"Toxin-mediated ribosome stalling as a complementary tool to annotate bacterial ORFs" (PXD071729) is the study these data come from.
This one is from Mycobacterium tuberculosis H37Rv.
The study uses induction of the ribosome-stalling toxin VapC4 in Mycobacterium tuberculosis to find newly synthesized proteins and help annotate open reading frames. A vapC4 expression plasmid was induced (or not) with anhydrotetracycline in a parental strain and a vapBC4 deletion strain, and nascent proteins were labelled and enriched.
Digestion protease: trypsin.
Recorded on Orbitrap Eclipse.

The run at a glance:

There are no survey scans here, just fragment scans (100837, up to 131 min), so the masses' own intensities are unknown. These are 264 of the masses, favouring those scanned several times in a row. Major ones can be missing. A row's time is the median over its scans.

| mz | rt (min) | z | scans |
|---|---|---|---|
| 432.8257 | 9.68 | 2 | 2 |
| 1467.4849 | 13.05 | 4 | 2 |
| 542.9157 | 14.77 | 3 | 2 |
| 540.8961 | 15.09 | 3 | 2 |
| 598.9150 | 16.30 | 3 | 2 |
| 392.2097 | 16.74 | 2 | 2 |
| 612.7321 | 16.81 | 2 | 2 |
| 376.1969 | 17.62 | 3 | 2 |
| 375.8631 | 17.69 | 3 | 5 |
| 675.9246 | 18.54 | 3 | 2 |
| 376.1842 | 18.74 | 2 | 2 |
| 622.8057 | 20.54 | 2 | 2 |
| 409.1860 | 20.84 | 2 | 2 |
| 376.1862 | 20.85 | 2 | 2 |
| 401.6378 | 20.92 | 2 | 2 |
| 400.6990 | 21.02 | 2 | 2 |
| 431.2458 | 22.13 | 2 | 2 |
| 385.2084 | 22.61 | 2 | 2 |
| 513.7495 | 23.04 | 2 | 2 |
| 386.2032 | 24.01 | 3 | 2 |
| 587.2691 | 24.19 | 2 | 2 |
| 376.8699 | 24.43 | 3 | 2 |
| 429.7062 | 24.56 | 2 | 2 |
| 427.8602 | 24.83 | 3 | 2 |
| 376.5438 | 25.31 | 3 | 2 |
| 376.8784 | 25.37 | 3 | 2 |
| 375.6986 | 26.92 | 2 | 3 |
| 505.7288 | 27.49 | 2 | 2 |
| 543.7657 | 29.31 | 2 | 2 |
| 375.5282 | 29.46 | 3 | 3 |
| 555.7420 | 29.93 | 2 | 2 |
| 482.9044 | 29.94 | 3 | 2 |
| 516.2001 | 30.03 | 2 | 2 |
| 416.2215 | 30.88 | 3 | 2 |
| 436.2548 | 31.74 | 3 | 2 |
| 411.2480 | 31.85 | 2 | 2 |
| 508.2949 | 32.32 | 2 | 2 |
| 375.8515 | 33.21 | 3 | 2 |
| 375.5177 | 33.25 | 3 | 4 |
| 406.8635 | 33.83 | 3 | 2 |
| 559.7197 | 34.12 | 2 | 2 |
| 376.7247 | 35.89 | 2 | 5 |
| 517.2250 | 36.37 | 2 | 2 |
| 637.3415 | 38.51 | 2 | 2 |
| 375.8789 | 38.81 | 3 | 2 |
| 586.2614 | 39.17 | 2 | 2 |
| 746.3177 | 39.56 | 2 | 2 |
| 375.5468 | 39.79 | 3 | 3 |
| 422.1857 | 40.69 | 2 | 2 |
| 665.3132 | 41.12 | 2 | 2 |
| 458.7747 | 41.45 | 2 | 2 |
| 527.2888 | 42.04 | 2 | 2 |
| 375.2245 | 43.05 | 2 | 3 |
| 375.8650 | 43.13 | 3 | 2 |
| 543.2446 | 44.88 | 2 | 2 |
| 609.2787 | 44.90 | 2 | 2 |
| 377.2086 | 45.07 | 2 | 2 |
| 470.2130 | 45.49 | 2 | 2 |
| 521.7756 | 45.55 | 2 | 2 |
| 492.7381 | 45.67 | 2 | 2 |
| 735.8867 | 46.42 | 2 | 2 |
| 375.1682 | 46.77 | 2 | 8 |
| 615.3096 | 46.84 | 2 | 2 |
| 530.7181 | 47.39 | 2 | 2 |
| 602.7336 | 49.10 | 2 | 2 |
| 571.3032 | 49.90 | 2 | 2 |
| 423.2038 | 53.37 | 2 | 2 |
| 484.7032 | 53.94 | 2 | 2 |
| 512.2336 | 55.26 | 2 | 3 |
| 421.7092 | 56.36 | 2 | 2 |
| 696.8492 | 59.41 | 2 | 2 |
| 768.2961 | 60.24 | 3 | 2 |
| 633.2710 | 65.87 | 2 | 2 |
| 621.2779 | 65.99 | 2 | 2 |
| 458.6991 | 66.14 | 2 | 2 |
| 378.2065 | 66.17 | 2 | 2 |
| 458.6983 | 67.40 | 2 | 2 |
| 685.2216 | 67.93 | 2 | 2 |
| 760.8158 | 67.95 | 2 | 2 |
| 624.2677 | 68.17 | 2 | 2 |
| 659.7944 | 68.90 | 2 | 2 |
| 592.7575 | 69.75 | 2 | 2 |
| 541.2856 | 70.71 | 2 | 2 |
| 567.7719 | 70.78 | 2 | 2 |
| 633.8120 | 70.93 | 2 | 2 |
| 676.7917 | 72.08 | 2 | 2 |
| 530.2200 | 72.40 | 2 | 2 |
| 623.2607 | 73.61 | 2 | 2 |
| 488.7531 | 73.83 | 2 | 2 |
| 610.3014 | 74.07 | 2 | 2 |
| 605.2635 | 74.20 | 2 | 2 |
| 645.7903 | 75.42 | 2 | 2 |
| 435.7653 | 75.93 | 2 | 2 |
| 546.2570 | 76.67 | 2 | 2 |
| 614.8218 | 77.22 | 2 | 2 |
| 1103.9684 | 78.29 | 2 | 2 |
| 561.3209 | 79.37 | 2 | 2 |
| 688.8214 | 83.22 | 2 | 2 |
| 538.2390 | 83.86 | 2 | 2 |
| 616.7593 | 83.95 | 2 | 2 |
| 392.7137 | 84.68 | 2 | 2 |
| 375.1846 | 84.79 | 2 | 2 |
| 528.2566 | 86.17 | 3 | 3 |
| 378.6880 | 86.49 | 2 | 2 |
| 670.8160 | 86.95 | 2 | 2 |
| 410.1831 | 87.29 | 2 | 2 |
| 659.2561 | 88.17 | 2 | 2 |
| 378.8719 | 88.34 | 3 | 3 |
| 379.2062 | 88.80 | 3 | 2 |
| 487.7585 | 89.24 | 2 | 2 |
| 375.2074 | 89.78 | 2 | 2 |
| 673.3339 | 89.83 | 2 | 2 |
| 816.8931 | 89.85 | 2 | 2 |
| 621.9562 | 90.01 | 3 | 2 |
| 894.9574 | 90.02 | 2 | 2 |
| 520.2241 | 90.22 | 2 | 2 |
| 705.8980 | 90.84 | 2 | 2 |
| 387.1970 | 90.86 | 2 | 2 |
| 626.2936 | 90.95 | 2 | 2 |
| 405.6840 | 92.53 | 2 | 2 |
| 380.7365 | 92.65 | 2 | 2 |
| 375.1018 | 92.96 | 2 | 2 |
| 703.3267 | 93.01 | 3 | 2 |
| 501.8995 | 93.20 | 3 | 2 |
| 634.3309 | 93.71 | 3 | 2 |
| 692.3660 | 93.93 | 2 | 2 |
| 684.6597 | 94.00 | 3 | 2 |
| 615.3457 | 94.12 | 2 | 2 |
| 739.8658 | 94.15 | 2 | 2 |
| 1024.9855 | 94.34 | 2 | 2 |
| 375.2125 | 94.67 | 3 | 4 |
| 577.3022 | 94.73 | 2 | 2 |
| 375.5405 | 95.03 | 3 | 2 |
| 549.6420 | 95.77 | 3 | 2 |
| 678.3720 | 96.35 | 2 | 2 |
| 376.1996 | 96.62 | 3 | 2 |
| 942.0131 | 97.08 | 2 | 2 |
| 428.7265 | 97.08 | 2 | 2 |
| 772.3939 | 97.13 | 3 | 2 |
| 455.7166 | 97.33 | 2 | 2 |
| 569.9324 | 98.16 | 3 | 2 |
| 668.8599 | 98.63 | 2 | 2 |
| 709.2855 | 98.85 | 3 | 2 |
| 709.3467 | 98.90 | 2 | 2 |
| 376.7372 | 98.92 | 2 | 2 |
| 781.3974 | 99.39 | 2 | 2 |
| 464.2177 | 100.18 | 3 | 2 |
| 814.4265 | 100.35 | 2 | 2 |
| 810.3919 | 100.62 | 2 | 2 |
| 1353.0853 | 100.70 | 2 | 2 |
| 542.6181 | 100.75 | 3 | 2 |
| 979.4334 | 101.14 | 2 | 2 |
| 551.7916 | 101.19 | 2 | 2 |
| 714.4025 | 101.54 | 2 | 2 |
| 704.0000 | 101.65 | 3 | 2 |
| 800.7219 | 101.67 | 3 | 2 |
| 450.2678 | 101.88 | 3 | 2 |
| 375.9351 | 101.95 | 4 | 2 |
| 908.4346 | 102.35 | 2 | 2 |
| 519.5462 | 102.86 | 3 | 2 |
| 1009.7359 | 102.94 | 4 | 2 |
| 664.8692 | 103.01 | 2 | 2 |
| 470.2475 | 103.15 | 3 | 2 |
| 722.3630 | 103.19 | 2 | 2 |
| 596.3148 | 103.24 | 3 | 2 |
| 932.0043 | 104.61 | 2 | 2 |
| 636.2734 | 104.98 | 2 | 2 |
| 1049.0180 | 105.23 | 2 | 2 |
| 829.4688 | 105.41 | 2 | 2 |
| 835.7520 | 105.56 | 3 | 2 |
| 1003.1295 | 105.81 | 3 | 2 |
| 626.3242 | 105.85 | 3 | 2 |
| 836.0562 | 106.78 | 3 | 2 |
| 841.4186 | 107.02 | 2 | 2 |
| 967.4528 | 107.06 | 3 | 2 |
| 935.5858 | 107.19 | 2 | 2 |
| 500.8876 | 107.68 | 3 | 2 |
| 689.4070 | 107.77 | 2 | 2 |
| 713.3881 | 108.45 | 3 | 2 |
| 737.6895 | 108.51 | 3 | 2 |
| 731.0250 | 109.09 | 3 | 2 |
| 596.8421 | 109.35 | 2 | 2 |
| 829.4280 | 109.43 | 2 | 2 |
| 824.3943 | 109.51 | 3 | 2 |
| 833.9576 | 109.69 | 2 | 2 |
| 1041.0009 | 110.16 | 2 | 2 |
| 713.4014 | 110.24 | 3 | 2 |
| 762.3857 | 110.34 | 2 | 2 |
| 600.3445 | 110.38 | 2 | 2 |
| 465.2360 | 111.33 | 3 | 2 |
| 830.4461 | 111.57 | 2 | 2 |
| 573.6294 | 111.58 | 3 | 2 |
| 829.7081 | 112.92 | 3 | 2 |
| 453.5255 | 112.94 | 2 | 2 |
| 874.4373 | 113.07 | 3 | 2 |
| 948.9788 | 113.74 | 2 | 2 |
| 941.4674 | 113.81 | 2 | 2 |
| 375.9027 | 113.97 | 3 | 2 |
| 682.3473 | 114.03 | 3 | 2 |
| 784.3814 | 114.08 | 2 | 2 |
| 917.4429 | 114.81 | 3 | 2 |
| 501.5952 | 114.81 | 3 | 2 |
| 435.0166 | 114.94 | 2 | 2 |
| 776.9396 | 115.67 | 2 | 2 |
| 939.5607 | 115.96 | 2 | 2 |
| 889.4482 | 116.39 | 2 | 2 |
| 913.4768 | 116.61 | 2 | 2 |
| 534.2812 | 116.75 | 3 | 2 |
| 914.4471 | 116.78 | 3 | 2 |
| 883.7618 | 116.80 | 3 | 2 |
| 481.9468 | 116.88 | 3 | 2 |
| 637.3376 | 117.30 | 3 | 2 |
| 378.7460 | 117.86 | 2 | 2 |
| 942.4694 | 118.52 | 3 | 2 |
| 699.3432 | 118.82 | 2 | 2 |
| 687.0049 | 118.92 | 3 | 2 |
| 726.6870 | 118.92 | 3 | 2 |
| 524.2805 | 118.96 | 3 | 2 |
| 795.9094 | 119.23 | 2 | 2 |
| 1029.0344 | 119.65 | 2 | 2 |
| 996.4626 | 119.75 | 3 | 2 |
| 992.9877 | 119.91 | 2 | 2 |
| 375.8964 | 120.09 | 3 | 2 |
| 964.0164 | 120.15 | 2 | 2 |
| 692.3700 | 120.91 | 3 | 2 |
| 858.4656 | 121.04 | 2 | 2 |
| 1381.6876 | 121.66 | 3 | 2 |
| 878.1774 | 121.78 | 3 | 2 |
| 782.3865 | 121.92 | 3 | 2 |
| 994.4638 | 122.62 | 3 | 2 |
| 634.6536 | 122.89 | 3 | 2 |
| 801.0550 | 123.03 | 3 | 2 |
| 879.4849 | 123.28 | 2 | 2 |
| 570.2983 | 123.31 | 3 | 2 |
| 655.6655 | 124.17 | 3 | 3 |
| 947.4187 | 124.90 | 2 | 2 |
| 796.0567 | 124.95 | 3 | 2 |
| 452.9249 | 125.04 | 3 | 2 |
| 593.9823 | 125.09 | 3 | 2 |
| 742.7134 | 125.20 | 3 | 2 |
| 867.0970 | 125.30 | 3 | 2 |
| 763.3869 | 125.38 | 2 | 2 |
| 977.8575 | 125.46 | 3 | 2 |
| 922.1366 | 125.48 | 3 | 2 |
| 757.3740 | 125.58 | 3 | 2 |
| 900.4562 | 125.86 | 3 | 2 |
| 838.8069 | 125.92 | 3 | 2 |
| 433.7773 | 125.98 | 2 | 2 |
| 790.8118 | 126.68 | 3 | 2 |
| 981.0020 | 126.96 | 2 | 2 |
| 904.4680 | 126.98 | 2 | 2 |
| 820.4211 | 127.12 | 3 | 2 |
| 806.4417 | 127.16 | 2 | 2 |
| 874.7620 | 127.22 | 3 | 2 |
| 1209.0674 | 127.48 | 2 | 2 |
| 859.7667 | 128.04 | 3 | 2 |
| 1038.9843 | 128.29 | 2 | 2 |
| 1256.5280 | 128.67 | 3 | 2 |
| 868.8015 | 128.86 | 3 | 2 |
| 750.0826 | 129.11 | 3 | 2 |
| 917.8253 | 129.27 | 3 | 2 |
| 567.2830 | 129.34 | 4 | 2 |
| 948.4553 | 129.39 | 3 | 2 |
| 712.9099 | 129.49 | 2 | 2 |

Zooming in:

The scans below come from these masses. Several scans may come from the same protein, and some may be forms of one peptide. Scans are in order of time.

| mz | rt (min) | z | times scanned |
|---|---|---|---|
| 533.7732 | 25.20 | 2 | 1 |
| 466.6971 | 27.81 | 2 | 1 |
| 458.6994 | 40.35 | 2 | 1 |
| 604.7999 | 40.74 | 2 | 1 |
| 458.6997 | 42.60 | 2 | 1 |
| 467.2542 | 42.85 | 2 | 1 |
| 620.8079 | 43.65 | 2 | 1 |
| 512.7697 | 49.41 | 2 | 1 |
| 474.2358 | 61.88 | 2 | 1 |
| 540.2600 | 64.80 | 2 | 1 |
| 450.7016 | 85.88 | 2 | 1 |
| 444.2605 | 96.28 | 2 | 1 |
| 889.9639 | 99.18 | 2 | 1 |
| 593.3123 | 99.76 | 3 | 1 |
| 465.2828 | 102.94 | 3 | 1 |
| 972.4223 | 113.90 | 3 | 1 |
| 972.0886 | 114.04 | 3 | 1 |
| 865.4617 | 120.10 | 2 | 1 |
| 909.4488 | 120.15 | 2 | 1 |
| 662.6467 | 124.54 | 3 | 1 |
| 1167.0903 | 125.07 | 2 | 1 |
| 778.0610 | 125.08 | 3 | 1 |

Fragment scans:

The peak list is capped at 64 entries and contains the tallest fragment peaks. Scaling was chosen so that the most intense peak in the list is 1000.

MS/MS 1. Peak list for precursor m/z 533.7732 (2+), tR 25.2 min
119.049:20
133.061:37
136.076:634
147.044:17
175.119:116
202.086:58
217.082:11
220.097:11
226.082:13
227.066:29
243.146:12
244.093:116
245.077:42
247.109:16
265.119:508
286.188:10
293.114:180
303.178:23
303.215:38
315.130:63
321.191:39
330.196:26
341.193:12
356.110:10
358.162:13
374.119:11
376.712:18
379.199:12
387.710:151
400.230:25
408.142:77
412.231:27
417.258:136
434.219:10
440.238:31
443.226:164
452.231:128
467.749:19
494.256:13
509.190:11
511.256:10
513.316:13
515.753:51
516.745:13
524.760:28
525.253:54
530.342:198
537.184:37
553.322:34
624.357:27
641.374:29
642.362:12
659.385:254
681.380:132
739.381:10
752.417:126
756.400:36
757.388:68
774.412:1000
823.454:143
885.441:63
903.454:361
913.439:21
Putative peptide: DQAAGALHGAR [0.99]
Source protein: Uncharacterized glycosyl hydrolase Rv3401 (Rv3401, P9WN13)
Assignments: 175.119 = y_1, 226.082 = b_2-18, 227.066 = b_2-17, 244.093 = b_2, 303.178 = y_3, 315.130 = b_3, 341.193 = y_7^2+, 376.712 = y_8^2+, 412.231 = y_9^2+, 440.238 = y_4, 467.749 = y_10-17^2+, 553.322 = y_5, 624.357 = y_6, 681.380 = y_7, 752.417 = y_8, 823.454 = y_9
Looks chimeric with: YEDEINKR, 2+, precursor 533.76. Ions: 293.114 = b_2, 303.215 = y_2, 408.142 = b_3, 417.258 = y_3, 530.342 = y_4, 537.184 = b_4, 659.385 = y_5, 774.412 = y_6, 903.454 = y_7

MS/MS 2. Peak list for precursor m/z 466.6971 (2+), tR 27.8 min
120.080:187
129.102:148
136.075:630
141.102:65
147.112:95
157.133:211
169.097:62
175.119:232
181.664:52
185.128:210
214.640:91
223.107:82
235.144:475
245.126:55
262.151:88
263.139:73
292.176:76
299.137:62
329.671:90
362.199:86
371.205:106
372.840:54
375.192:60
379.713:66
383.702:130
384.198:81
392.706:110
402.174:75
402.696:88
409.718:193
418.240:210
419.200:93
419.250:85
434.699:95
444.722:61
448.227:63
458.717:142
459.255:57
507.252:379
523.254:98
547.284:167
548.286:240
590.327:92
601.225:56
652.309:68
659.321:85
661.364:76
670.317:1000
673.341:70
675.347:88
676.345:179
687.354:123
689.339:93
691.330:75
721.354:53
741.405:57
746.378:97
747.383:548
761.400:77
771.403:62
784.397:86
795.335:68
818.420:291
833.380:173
Putative peptide: M[+15.9949]DFAM[+15.9949]SAK [0.90]
Source protein: Probable acyl-CoA dehydrogenase FadE2 (fadE2, P96831)
Assignments: 120.080 = imm F, 129.102 = y_1-18, 147.112 = y_1, 434.699 = precursor-64^2+, 459.255 = y_5-64, 523.254 = y_5, 652.309 = y_6-18, 670.317 = y_6, 721.354 = y_7-64

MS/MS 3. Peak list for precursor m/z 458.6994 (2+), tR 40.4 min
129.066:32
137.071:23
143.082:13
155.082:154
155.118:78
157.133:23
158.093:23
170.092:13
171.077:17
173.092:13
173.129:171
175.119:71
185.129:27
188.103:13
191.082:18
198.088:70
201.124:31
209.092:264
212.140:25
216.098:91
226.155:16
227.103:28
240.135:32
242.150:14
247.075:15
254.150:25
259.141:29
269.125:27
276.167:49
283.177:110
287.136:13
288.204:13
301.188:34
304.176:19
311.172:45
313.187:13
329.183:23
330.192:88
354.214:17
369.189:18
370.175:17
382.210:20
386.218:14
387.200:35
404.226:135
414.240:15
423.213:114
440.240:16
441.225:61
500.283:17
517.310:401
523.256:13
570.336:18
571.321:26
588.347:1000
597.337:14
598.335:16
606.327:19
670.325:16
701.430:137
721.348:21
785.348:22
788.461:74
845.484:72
Putative peptide: MDFAM[+15.9949]SAK [0.90]
Source protein: Probable acyl-CoA dehydrogenase FadE2 (fadE2, P96831)
Assignments: 201.124 = y_2-17, 247.075 = b_2, 523.256 = y_5, 606.327 = y_6-64, 670.325 = y_6, 721.348 = y_7-64, 785.348 = y_7
Looks chimeric with: AGSIALQTR, 2+, precursor 458.76. Ions: 129.066 = b_2, 175.119 = y_1, 216.098 = b_3, 276.167 = y_2, 329.183 = b_4, 404.226 = y_3, 517.310 = y_4, 588.347 = y_5, 701.430 = y_6, 788.461 = y_7, 845.484 = y_8

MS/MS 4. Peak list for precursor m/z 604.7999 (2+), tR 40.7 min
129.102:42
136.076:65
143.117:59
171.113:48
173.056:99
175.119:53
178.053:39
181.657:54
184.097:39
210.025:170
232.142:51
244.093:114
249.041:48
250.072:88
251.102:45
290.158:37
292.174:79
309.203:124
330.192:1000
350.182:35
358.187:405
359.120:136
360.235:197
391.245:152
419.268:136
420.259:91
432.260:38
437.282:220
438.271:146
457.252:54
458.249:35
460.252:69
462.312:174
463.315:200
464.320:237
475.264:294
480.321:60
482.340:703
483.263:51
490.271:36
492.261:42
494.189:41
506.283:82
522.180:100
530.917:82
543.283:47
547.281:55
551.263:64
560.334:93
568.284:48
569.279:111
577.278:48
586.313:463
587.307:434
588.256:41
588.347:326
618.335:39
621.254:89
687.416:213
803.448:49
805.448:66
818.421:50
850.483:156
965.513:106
Putative peptide: DGADYVIN[+0.9840]GRK [0.99]
Source protein: Probable acyl-CoA dehydrogenase FadE2 (fadE2, P96831)
Assignments: 129.102 = y_1-18, 136.076 = imm Y, 173.056 = b_2, 244.093 = b_3, 359.120 = b_4, 360.235 = y_3, 457.252 = y_4-18, 475.264 = y_4, 494.189 = a_5, 522.180 = b_5, 547.281 = y_10^2+, 588.347 = y_5, 621.254 = b_6, 687.416 = y_6, 850.483 = y_7, 965.513 = y_8

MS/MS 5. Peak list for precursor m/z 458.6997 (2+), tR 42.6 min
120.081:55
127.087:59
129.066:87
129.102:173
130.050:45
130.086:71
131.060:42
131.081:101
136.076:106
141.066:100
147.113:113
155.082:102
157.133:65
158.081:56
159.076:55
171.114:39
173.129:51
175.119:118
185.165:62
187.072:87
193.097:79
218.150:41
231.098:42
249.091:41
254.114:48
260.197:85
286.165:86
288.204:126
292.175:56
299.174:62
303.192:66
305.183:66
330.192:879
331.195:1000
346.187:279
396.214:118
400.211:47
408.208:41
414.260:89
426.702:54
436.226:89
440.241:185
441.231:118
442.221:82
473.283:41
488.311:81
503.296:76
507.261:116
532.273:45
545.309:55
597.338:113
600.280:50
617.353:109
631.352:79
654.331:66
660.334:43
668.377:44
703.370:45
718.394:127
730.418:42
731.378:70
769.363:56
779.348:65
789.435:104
Relative to scan 2, this peptide measures about 15.99 Da lighter. The peaks in common include scan 2's y_1. Moved by the same mass: that scan's y_5 to 507.261, y_6 to 654.331.
Putative peptide: M[+15.9949]DFAMSAK [0.90]
Source protein: Probable acyl-CoA dehydrogenase FadE2 (fadE2, P96831)
Assignments: 120.081 = imm F, 129.102 = y_1-18, 130.086 = y_1-17, 147.113 = y_1, 218.150 = y_2, 305.183 = y_3, 426.702 = precursor-64^2+, 436.226 = y_4, 507.261 = y_5, 654.331 = y_6, 769.363 = y_7

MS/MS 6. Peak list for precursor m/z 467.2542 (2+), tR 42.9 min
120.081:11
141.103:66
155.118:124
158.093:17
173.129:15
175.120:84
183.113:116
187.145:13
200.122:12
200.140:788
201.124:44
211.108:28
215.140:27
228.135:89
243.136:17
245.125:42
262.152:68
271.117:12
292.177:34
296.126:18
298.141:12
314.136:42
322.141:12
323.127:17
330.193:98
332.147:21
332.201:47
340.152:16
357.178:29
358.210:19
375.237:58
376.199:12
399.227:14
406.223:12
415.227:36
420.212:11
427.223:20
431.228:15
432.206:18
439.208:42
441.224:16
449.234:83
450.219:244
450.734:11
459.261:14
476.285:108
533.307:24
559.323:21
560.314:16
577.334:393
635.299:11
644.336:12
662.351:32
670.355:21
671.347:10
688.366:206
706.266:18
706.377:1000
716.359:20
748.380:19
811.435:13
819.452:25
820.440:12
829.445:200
Putative peptide: NIETTISR [0.99]
Source protein: Probable acyl-CoA dehydrogenase FadE2 (fadE2, P96831)
Assignments: 158.093 = y_1-17, 173.129 = IS-28 internal, 175.120 = y_1, 183.113 = IS-18 internal, 187.145 = TI-28 internal, 200.140 = a_2, 201.124 = IS internal, 211.108 = b_2-17, 215.140 = TI internal, 228.135 = b_2, 243.136 = IE internal, 245.125 = y_2-17, 262.152 = y_2, 314.136 = ETT-18 internal, 332.147 = ETT internal, 340.152 = b_3-17, 357.178 = b_3, 358.210 = y_3-17, 375.237 = y_3, 459.261 = y_4-17, 476.285 = y_4, 559.323 = y_5-18, 577.334 = y_5, 688.366 = y_6-18, 706.377 = y_6

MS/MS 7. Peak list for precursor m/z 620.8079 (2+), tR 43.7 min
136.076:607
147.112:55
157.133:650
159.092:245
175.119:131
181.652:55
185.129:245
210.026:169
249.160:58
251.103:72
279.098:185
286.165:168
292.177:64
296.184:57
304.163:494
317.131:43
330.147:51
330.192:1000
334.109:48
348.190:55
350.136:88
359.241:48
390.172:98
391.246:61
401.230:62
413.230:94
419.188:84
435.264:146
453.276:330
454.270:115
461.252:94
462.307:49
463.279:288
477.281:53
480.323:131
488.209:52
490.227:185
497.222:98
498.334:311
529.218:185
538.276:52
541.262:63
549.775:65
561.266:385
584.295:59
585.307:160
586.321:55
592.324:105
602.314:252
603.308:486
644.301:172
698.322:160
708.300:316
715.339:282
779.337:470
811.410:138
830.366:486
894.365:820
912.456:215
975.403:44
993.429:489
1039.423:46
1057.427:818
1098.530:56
Putative peptide: AAWTIDQHGNK [0.90]
Source protein: Probable acyl-CoA dehydrogenase FadE2 (fadE2, P96831)
Assignments: 147.112 = y_1, 159.092 = imm W, 541.262 = y_9-17^2+, 549.775 = y_9^2+, 698.322 = y_6, 811.410 = y_7, 912.456 = y_8, 1098.530 = y_9
Looks chimeric with: ALYDAM[+15.9949]AADER, 2+, precursor 621.28. Ions: 175.119 = y_1, 185.129 = b_2, 304.163 = y_2, 348.190 = b_3, 419.188 = y_3, 490.227 = y_4, 561.266 = y_5, 708.300 = y_6, 779.337 = y_7, 894.365 = y_8, 1057.427 = y_9

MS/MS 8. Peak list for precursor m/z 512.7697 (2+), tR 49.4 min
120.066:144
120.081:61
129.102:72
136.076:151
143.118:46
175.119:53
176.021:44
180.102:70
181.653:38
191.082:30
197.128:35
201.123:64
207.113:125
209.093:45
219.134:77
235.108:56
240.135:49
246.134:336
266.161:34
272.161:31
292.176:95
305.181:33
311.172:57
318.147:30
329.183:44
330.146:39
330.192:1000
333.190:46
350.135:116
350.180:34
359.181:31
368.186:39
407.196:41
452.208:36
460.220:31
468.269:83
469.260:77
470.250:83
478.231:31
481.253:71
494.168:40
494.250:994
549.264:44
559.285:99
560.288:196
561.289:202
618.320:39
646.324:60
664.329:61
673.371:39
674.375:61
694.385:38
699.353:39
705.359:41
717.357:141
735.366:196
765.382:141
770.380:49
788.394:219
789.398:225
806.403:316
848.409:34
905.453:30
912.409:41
Putative peptide: EKSTFAAAVT [0.90]
Source protein: Probable acyl-CoA dehydrogenase FadE2 (fadE2, P96831)
Assignments: 120.066 = y_1, 120.081 = imm F, 201.123 = y_2-18, 219.134 = y_2, 240.135 = b_2-18, 272.161 = y_3-18, 359.181 = b_7-18^2+, 368.186 = b_7^2+, 646.324 = b_6-18, 664.329 = b_6, 717.357 = b_7-18, 735.366 = b_7, 788.394 = b_8-18, 789.398 = b_8-18 iso1, 806.403 = b_8

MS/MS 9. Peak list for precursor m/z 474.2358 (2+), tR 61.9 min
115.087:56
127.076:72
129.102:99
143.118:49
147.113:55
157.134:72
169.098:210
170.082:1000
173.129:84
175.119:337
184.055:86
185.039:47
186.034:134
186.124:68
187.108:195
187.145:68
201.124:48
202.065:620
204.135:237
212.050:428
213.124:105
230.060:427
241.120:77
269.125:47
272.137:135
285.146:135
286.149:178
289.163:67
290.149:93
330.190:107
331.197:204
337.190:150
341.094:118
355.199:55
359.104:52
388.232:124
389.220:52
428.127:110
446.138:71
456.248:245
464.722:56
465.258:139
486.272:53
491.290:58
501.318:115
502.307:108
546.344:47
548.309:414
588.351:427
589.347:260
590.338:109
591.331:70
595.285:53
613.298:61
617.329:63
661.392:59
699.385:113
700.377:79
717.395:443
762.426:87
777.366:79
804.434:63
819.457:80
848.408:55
Putative peptide: VAC[+57.0215]DVIDR [0.90]
Source protein: Probable acyl-CoA dehydrogenase FadE2 (fadE2, P96831)
Assignments: 143.118 = a_2, 175.119 = y_1, 272.137 = y_2-18, 290.149 = y_2, 502.307 = y_4, 617.329 = y_5, 777.366 = y_6, 848.408 = y_7

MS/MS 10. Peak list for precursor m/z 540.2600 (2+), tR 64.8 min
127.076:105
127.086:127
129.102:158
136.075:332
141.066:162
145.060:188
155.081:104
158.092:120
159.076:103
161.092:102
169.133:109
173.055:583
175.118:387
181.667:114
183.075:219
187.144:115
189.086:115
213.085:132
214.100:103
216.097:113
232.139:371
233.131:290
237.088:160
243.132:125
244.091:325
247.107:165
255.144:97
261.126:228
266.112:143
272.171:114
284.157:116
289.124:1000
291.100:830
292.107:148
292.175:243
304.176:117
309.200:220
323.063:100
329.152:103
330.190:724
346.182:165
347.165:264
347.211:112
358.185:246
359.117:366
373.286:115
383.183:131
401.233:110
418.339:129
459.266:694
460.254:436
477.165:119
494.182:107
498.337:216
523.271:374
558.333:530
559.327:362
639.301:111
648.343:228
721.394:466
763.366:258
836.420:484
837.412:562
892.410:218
Compared with scan 4, the neutral mass is about 129.08 Da lighter. Recurring here: that scan's b_2, b_3 and b_4. Moved by the same mass: that scan's y_4 to 346.182 (y_3 here), y_5 to 459.266 (y_4 here), y_6 to 558.333 (y_5 here), y_7 to 721.394 (y_6 here), y_8 to 836.420 (y_7 here).
Putative peptide: DGADYVINGR [0.99]
Source protein: Probable acyl-CoA dehydrogenase FadE2 (fadE2, P96831)
Assignments: 136.075 = imm Y, 145.060 = a_2, 158.092 = y_1-17, 173.055 = b_2, 175.118 = y_1, 216.097 = a_3, 232.139 = y_2, 244.091 = b_3, 329.152 = y_3-17, 346.182 = y_3, 359.117 = b_4, 459.266 = y_4, 558.333 = y_5, 721.394 = y_6, 836.420 = y_7

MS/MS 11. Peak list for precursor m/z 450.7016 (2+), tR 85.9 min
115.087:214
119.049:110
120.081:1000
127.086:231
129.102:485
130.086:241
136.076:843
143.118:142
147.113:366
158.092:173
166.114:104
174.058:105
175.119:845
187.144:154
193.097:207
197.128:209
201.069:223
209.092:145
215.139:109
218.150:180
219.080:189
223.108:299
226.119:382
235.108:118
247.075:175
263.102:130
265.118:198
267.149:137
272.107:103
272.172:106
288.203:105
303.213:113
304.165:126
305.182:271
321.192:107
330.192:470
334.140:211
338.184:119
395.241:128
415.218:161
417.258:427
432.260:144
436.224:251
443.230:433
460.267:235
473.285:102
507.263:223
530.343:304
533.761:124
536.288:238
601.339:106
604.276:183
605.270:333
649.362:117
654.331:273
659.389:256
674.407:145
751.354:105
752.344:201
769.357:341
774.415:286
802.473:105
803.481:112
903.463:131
Against scan 3, this peptide measures about 16.00 Da lighter. Shared peaks include that scan's b_2. Shifted by that mass: scan 3's y_5 to 507.263, y_6 to 654.331, y_7 to 769.357.
Putative peptide: MDFAMSAK [0.99]
Source protein: Probable acyl-CoA dehydrogenase FadE2 (fadE2, P96831)
Assignments: 120.081 = imm F, 129.102 = y_1-18, 130.086 = y_1-17, 147.113 = y_1, 218.150 = y_2, 219.080 = a_2, 247.075 = b_2, 305.182 = y_3, 334.140 = DFA internal, 436.224 = y_4, 507.263 = y_5, 654.331 = y_6, 751.354 = y_7-18, 769.357 = y_7

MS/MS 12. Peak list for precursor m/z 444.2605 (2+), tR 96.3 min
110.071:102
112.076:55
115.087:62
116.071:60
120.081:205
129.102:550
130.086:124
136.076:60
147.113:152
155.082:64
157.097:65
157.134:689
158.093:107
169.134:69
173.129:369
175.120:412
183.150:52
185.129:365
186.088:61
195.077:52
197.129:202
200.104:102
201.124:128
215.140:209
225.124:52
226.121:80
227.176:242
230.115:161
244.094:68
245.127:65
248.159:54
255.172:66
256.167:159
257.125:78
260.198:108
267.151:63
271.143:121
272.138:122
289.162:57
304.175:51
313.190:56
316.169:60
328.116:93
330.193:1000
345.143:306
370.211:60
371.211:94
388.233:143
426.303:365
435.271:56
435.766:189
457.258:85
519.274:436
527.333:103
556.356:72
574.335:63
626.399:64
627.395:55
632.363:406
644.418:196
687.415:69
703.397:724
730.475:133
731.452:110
Putative peptide: ALALMVNR [0.99]
Source protein: Probable acyl-CoA dehydrogenase FadE2 (fadE2, P96831)
Assignments: 157.134 = a_2, 158.093 = y_1-17, 175.120 = y_1, 185.129 = b_2, 256.167 = b_3, 272.138 = y_2-17, 289.162 = y_2, 316.169 = ALM internal, 371.211 = y_3-17, 388.233 = y_3, 519.274 = y_4, 632.363 = y_5, 703.397 = y_6

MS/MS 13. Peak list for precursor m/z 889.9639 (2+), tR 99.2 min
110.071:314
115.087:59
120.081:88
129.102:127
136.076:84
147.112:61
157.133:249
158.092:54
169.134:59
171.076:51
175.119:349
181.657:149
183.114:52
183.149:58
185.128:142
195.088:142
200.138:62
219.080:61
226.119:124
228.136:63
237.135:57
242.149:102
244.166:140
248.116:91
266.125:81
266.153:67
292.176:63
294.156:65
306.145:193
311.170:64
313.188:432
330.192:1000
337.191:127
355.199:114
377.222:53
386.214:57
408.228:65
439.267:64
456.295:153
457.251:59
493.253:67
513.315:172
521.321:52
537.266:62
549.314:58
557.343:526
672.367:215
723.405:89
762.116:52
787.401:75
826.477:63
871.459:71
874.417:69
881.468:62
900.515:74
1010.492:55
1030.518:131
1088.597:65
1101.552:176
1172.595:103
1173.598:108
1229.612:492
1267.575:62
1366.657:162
Putative peptide: AIQVHGAAGVSDDTPLAR via the M+1 peak [0.99]
Source protein: Probable acyl-CoA dehydrogenase FadE2 (fadE2, P96831)
Assignments: 110.071 = imm H, 157.133 = a_2, 158.092 = y_1-17, 175.119 = y_1, 185.128 = b_2, 195.088 = HG internal, 200.138 = QV-28 internal, 228.136 = QV internal, 237.135 = VH internal, 242.149 = IQ internal, 266.125 = HGA internal, 294.156 = VHG internal, 313.188 = b_3, 439.267 = y_4-17, 456.295 = y_4, 521.321 = a_5, 549.314 = b_5, 557.343 = y_5, 672.367 = y_6, 787.401 = y_7, 874.417 = y_8, 1030.518 = y_10, 1101.552 = y_11, 1172.595 = y_12, 1173.598 = y_12 iso1, 1229.612 = y_13, 1366.657 = y_14

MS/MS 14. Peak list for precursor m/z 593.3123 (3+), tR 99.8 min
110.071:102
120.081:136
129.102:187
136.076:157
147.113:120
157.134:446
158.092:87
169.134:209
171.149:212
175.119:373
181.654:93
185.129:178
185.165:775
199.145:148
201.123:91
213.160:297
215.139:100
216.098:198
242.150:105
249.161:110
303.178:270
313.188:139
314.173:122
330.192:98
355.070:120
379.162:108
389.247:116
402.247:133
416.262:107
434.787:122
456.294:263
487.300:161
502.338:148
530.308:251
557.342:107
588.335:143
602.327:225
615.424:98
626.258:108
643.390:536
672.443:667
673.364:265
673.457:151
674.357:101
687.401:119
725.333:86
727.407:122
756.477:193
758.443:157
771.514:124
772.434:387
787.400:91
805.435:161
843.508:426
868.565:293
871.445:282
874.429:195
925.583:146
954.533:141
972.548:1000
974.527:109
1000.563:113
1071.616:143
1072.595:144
Putative peptide: AIQVHGAAGVSDDTPLAR [0.90]
Source protein: Probable acyl-CoA dehydrogenase FadE2 (fadE2, P96831)
Assignments: 110.071 = imm H, 157.134 = a_2, 158.092 = y_1-17, 175.119 = y_1, 185.129 = b_2, 313.188 = b_3, 456.294 = y_4, 557.342 = y_5, 787.400 = y_7, 805.435 = b_9, 874.429 = y_8
Looks chimeric with: IVESILQAGVR, 2+, precursor 592.85. Ions: 213.160 = b_2, 402.247 = y_4, 530.308 = y_5, 643.390 = y_6, 756.477 = y_7, 843.508 = y_8, 972.548 = y_9, 1071.616 = y_10

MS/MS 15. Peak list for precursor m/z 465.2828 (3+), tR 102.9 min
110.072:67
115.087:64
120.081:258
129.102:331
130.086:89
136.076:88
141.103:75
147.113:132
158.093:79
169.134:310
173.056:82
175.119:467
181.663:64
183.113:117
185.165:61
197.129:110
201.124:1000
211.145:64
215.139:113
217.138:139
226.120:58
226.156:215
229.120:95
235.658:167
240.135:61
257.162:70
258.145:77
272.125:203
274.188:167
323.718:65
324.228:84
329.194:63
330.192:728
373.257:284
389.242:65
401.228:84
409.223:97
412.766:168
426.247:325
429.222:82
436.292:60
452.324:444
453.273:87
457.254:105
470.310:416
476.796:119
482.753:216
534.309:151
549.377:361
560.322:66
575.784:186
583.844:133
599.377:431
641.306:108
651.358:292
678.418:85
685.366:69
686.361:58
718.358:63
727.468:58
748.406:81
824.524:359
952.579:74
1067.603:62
Putative peptide: KPLLPPPPQPPGR [0.99]
Source protein: Uncharacterized glycosyl hydrolase Rv3401 (Rv3401, P9WN13)
Assignments: 158.093 = y_1-17, 175.119 = y_1, 226.156 = b_2, 323.718 = b_6^2+, 324.228 = PLL internal, 329.194 = y_3, 409.223 = y_4-17, 426.247 = y_4, 452.324 = b_4, 549.377 = b_5, 651.358 = y_6, 748.406 = y_7

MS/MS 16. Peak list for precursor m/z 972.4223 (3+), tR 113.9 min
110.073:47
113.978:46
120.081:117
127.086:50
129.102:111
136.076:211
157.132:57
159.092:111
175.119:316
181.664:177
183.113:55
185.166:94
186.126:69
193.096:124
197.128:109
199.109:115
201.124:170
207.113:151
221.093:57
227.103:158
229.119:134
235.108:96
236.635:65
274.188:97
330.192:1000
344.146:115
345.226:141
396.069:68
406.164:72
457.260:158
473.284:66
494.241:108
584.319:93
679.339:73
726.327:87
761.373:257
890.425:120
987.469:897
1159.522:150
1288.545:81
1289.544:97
Putative peptide: AYLDDFWDSADVEVEGDPEC[+57.0215]QQAVR via the M+1 peak [0.90]
Source protein: Uncharacterized glycosyl hydrolase Rv3401 (Rv3401, P9WN13)
Assignments: 120.081 = imm F, 136.076 = imm Y, 159.092 = imm W, 175.119 = y_1, 199.109 = PE-28 internal, 201.124 = LD-28 internal, 207.113 = a_2, 227.103 = PE internal, 229.119 = LD internal, 235.108 = b_2, 274.188 = y_2, 344.146 = LDD internal, 345.226 = y_3, 473.284 = y_4, 494.241 = y_8^2+, 584.319 = y_5-17, 761.373 = y_6, 890.425 = y_7, 987.469 = y_8, 1159.522 = y_10

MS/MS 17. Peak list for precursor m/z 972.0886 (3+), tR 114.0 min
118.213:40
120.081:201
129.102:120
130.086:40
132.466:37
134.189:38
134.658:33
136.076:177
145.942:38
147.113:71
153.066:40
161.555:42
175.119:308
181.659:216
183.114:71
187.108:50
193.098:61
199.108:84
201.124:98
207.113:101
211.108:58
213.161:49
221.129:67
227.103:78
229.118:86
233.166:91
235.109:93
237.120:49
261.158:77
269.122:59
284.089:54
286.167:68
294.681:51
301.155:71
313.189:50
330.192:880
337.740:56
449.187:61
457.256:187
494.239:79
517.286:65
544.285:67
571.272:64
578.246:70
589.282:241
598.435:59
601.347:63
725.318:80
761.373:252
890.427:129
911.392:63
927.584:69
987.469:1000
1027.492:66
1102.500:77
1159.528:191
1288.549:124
Putative peptide: AYLDDFWDSADVEVEGDPEC[+57.0215]QQAVR [0.99]
Source protein: Uncharacterized glycosyl hydrolase Rv3401 (Rv3401, P9WN13)
Assignments: 120.081 = imm F, 136.076 = imm Y, 175.119 = y_1, 199.108 = PE-28 internal, 201.124 = LD-28 internal, 207.113 = a_2, 227.103 = PE internal, 229.118 = LD internal, 235.109 = b_2, 449.187 = DFW internal, 494.239 = y_8^2+, 578.246 = b_5, 601.347 = y_5, 725.318 = b_6, 761.373 = y_6, 890.427 = y_7, 911.392 = b_7, 987.469 = y_8, 1102.500 = y_9, 1159.528 = y_10, 1288.549 = y_11

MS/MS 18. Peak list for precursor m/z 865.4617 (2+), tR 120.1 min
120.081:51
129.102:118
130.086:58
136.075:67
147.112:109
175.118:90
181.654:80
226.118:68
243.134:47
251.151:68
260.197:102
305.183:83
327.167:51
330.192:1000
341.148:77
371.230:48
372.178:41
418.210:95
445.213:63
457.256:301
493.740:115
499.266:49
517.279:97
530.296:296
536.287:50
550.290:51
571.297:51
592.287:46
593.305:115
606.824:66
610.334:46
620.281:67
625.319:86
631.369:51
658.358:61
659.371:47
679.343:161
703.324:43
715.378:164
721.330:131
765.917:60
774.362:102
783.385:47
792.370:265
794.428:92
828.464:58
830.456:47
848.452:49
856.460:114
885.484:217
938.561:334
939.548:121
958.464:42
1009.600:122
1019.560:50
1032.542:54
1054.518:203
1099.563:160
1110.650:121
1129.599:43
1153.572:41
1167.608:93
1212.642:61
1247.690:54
Putative peptide: AAGPADHTAPPIIEELK [0.99]
Source protein: Probable acyl-CoA dehydrogenase FadE2 (fadE2, P96831)
Assignments: 129.102 = y_1-18, 130.086 = y_1-17, 147.112 = y_1, 226.118 = AGP internal, 260.197 = y_2, 341.148 = GPAD internal, 371.230 = y_3-18, 372.178 = IEE internal, 445.213 = b_10^2+, 493.740 = b_11^2+, 550.290 = b_12^2+, 592.287 = a_7, 606.824 = b_13^2+, 620.281 = b_7, 631.369 = y_5, 703.324 = b_8-18, 721.330 = b_8, 765.917 = y_14^2+, 774.362 = b_9-18, 792.370 = b_9, 794.428 = y_15^2+, 856.460 = precursor-18^2+, 938.561 = y_8, 1009.600 = y_9, 1099.563 = b_12, 1110.650 = y_10, 1212.642 = b_13

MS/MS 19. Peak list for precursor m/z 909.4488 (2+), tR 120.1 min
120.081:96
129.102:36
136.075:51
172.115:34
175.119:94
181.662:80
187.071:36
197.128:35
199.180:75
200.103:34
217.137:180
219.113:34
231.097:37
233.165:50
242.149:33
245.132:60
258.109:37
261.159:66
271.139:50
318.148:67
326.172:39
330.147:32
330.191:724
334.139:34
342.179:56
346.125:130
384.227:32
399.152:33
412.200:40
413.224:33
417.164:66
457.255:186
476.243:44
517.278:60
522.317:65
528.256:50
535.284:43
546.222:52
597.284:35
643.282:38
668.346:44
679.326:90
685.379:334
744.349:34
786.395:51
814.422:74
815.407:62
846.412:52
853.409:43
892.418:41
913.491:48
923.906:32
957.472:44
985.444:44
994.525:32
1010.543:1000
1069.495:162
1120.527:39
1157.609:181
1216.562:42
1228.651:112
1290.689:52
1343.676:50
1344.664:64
Putative peptide: MITEDAFPVEPWQVR [0.99]
Source protein: Uncharacterized glycosyl hydrolase Rv3401 (Rv3401, P9WN13)
Assignments: 120.081 = imm F, 175.119 = y_1, 187.071 = DA internal, 197.128 = PV internal, 217.137 = a_2, 219.113 = AF internal, 231.097 = TE internal, 245.132 = b_2, 326.172 = PVE internal, 334.139 = DAF internal, 346.125 = TED internal, 412.200 = PWQ internal, 417.164 = TEDA internal, 643.282 = b_6-18, 668.346 = y_5-17, 685.379 = y_5, 814.422 = y_6, 913.491 = y_7, 1010.543 = y_8, 1157.609 = y_9, 1228.651 = y_10, 1343.676 = y_11

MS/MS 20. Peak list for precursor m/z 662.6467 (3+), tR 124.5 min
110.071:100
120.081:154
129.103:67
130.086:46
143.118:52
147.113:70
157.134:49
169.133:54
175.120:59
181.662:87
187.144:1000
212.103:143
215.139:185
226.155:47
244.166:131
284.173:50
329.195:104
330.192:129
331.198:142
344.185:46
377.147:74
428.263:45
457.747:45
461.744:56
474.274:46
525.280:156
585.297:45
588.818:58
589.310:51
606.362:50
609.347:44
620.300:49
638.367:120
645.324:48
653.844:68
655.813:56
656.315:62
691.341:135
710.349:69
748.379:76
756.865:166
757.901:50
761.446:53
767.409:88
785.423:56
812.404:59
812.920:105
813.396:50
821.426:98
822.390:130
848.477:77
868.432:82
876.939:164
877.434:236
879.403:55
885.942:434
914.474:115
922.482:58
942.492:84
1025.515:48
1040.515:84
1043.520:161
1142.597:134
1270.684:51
Putative peptide: ASALMMAAGMEHEVEVPGR [0.99]
Source protein: Uncharacterized glycosyl hydrolase Rv3401 (Rv3401, P9WN13)
Assignments: 110.071 = imm H, 175.120 = y_1, 212.103 = b_3-18, 329.195 = y_3, 428.263 = y_4, 461.744 = y_8^2+, 620.300 = y_11^2+, 638.367 = y_6-18, 655.813 = y_12^2+, 656.315 = y_12^2+ iso1, 691.341 = y_13^2+, 756.865 = y_14^2+, 767.409 = y_7-18, 785.423 = y_7, 822.390 = y_15^2+, 922.482 = y_8
Looks chimeric with: FGGDVSHLNLHK, 2+, precursor 662.34. Ions: 147.113 = y_1, 284.173 = y_2, 377.147 = b_4, 761.446 = y_6, 813.396 = b_8, 848.477 = y_7

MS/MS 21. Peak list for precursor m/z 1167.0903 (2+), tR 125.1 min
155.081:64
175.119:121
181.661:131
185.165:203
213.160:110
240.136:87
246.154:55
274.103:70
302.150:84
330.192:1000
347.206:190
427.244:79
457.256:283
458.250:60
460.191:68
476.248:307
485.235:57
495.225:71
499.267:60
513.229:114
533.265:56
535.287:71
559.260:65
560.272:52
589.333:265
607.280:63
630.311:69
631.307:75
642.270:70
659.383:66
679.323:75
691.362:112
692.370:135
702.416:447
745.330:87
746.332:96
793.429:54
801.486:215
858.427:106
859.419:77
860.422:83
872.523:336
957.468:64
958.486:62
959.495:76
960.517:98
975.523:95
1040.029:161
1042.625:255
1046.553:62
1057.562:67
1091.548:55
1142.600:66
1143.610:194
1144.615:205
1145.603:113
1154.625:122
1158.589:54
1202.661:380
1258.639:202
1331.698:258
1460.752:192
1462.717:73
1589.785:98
Putative peptide: IVTGDGSLEEEC[+57.0215]GLAVLIETAR via the M+1 peak [0.99]
Source protein: Uncharacterized glycosyl hydrolase Rv3401 (Rv3401, P9WN13)
Assignments: 175.119 = y_1, 185.165 = a_2, 213.160 = b_2, 246.154 = y_2, 274.103 = TGD internal, 347.206 = y_3, 460.191 = EC[+57.0215]GL internal, 476.248 = y_4, 589.333 = y_5, 630.311 = b_7, 702.416 = y_6, 801.486 = y_7, 872.523 = y_8, 1042.625 = y_10, 1202.661 = y_11, 1331.698 = y_12, 1460.752 = y_13, 1589.785 = y_14

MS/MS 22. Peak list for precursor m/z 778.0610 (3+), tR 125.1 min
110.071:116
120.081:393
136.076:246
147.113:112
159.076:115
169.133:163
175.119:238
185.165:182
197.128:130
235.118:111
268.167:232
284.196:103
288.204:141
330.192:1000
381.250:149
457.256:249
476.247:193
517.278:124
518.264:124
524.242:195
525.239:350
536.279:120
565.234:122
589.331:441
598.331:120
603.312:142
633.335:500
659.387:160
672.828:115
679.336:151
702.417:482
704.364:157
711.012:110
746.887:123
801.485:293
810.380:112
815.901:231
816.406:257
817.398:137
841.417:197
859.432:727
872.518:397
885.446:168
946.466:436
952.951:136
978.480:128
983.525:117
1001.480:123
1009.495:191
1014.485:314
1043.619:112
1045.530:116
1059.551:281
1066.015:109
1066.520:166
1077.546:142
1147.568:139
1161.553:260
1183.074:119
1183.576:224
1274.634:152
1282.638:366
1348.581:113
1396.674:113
Putative peptide: IVTGDGSLEEEC[+57.0215]GLAVLIETAR [0.90]
Source protein: Uncharacterized glycosyl hydrolase Rv3401 (Rv3401, P9WN13)
Assignments: 175.119 = y_1, 185.165 = a_2, 476.247 = y_4, 589.331 = y_5, 702.417 = y_6, 801.485 = y_7, 872.518 = y_8, 1001.480 = b_10
Looks chimeric with: ERNVVATDEFLLSPEPYPTR, 3+, precursor 778.40. Ions: 598.331 = b_5, 633.335 = y_5, 859.432 = y_7, 885.446 = b_8, 946.466 = y_8, 1014.485 = b_9, 1059.551 = y_9, 1161.553 = b_10, 1274.634 = b_11

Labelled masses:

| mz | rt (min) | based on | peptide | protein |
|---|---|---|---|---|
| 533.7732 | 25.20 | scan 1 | DQAAGALHGAR | Rv3401 |
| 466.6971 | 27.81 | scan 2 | M[+15.9949]DFAM[+15.9949]SAK | fadE2 |
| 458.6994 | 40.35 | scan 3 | MDFAM[+15.9949]SAK | fadE2 |
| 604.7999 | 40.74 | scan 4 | DGADYVIN[+0.9840]GRK | fadE2 |
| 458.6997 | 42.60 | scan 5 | M[+15.9949]DFAMSAK | fadE2 |
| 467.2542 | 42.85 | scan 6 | NIETTISR | fadE2 |
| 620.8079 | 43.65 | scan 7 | AAWTIDQHGNK | fadE2 |
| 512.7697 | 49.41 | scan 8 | EKSTFAAAVT | fadE2 |
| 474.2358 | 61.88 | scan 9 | VAC[+57.0215]DVIDR | fadE2 |
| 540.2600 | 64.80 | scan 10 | DGADYVINGR | fadE2 |
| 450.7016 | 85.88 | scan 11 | MDFAMSAK | fadE2 |
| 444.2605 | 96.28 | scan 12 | ALALMVNR | fadE2 |
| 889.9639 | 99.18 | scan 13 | AIQVHGAAGVSDDTPLAR via the M+1 peak | fadE2 |
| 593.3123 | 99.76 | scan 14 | AIQVHGAAGVSDDTPLAR | fadE2 |
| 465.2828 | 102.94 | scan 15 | KPLLPPPPQPPGR | Rv3401 |
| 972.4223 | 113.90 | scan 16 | AYLDDFWDSADVEVEGDPEC[+57.0215]QQAVR via the M+1 peak | Rv3401 |
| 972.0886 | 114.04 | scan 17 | AYLDDFWDSADVEVEGDPEC[+57.0215]QQAVR | Rv3401 |
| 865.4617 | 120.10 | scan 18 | AAGPADHTAPPIIEELK | fadE2 |
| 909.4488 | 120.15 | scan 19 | MITEDAFPVEPWQVR | Rv3401 |
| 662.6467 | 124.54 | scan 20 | ASALMMAAGMEHEVEVPGR | Rv3401 |
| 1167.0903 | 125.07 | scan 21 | IVTGDGSLEEEC[+57.0215]GLAVLIETAR via the M+1 peak | Rv3401 |
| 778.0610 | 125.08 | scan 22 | IVTGDGSLEEEC[+57.0215]GLAVLIETAR | Rv3401 |

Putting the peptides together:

- Scans 1, 15, 16, 17, 19, 20, 21 and 22: 6 peptides of Uncharacterized glycosyl hydrolase Rv3401 (Rv3401, P9WN13). These scans cover residues 1-15, 215-233, 280-290, 303-327, 443-464 and 764-776 of its 786 residues.
- Scans 2, 3, 4, 5, 6, 7, 8, 9, 10, 11, 12, 13, 14 and 18: 10 peptides of Probable acyl-CoA dehydrogenase FadE2 (fadE2, P96831). These scans cover residues 1-8, 37-53, 147-165, 272-279, 317-327, 343-368 and 398-407 of its 407 residues.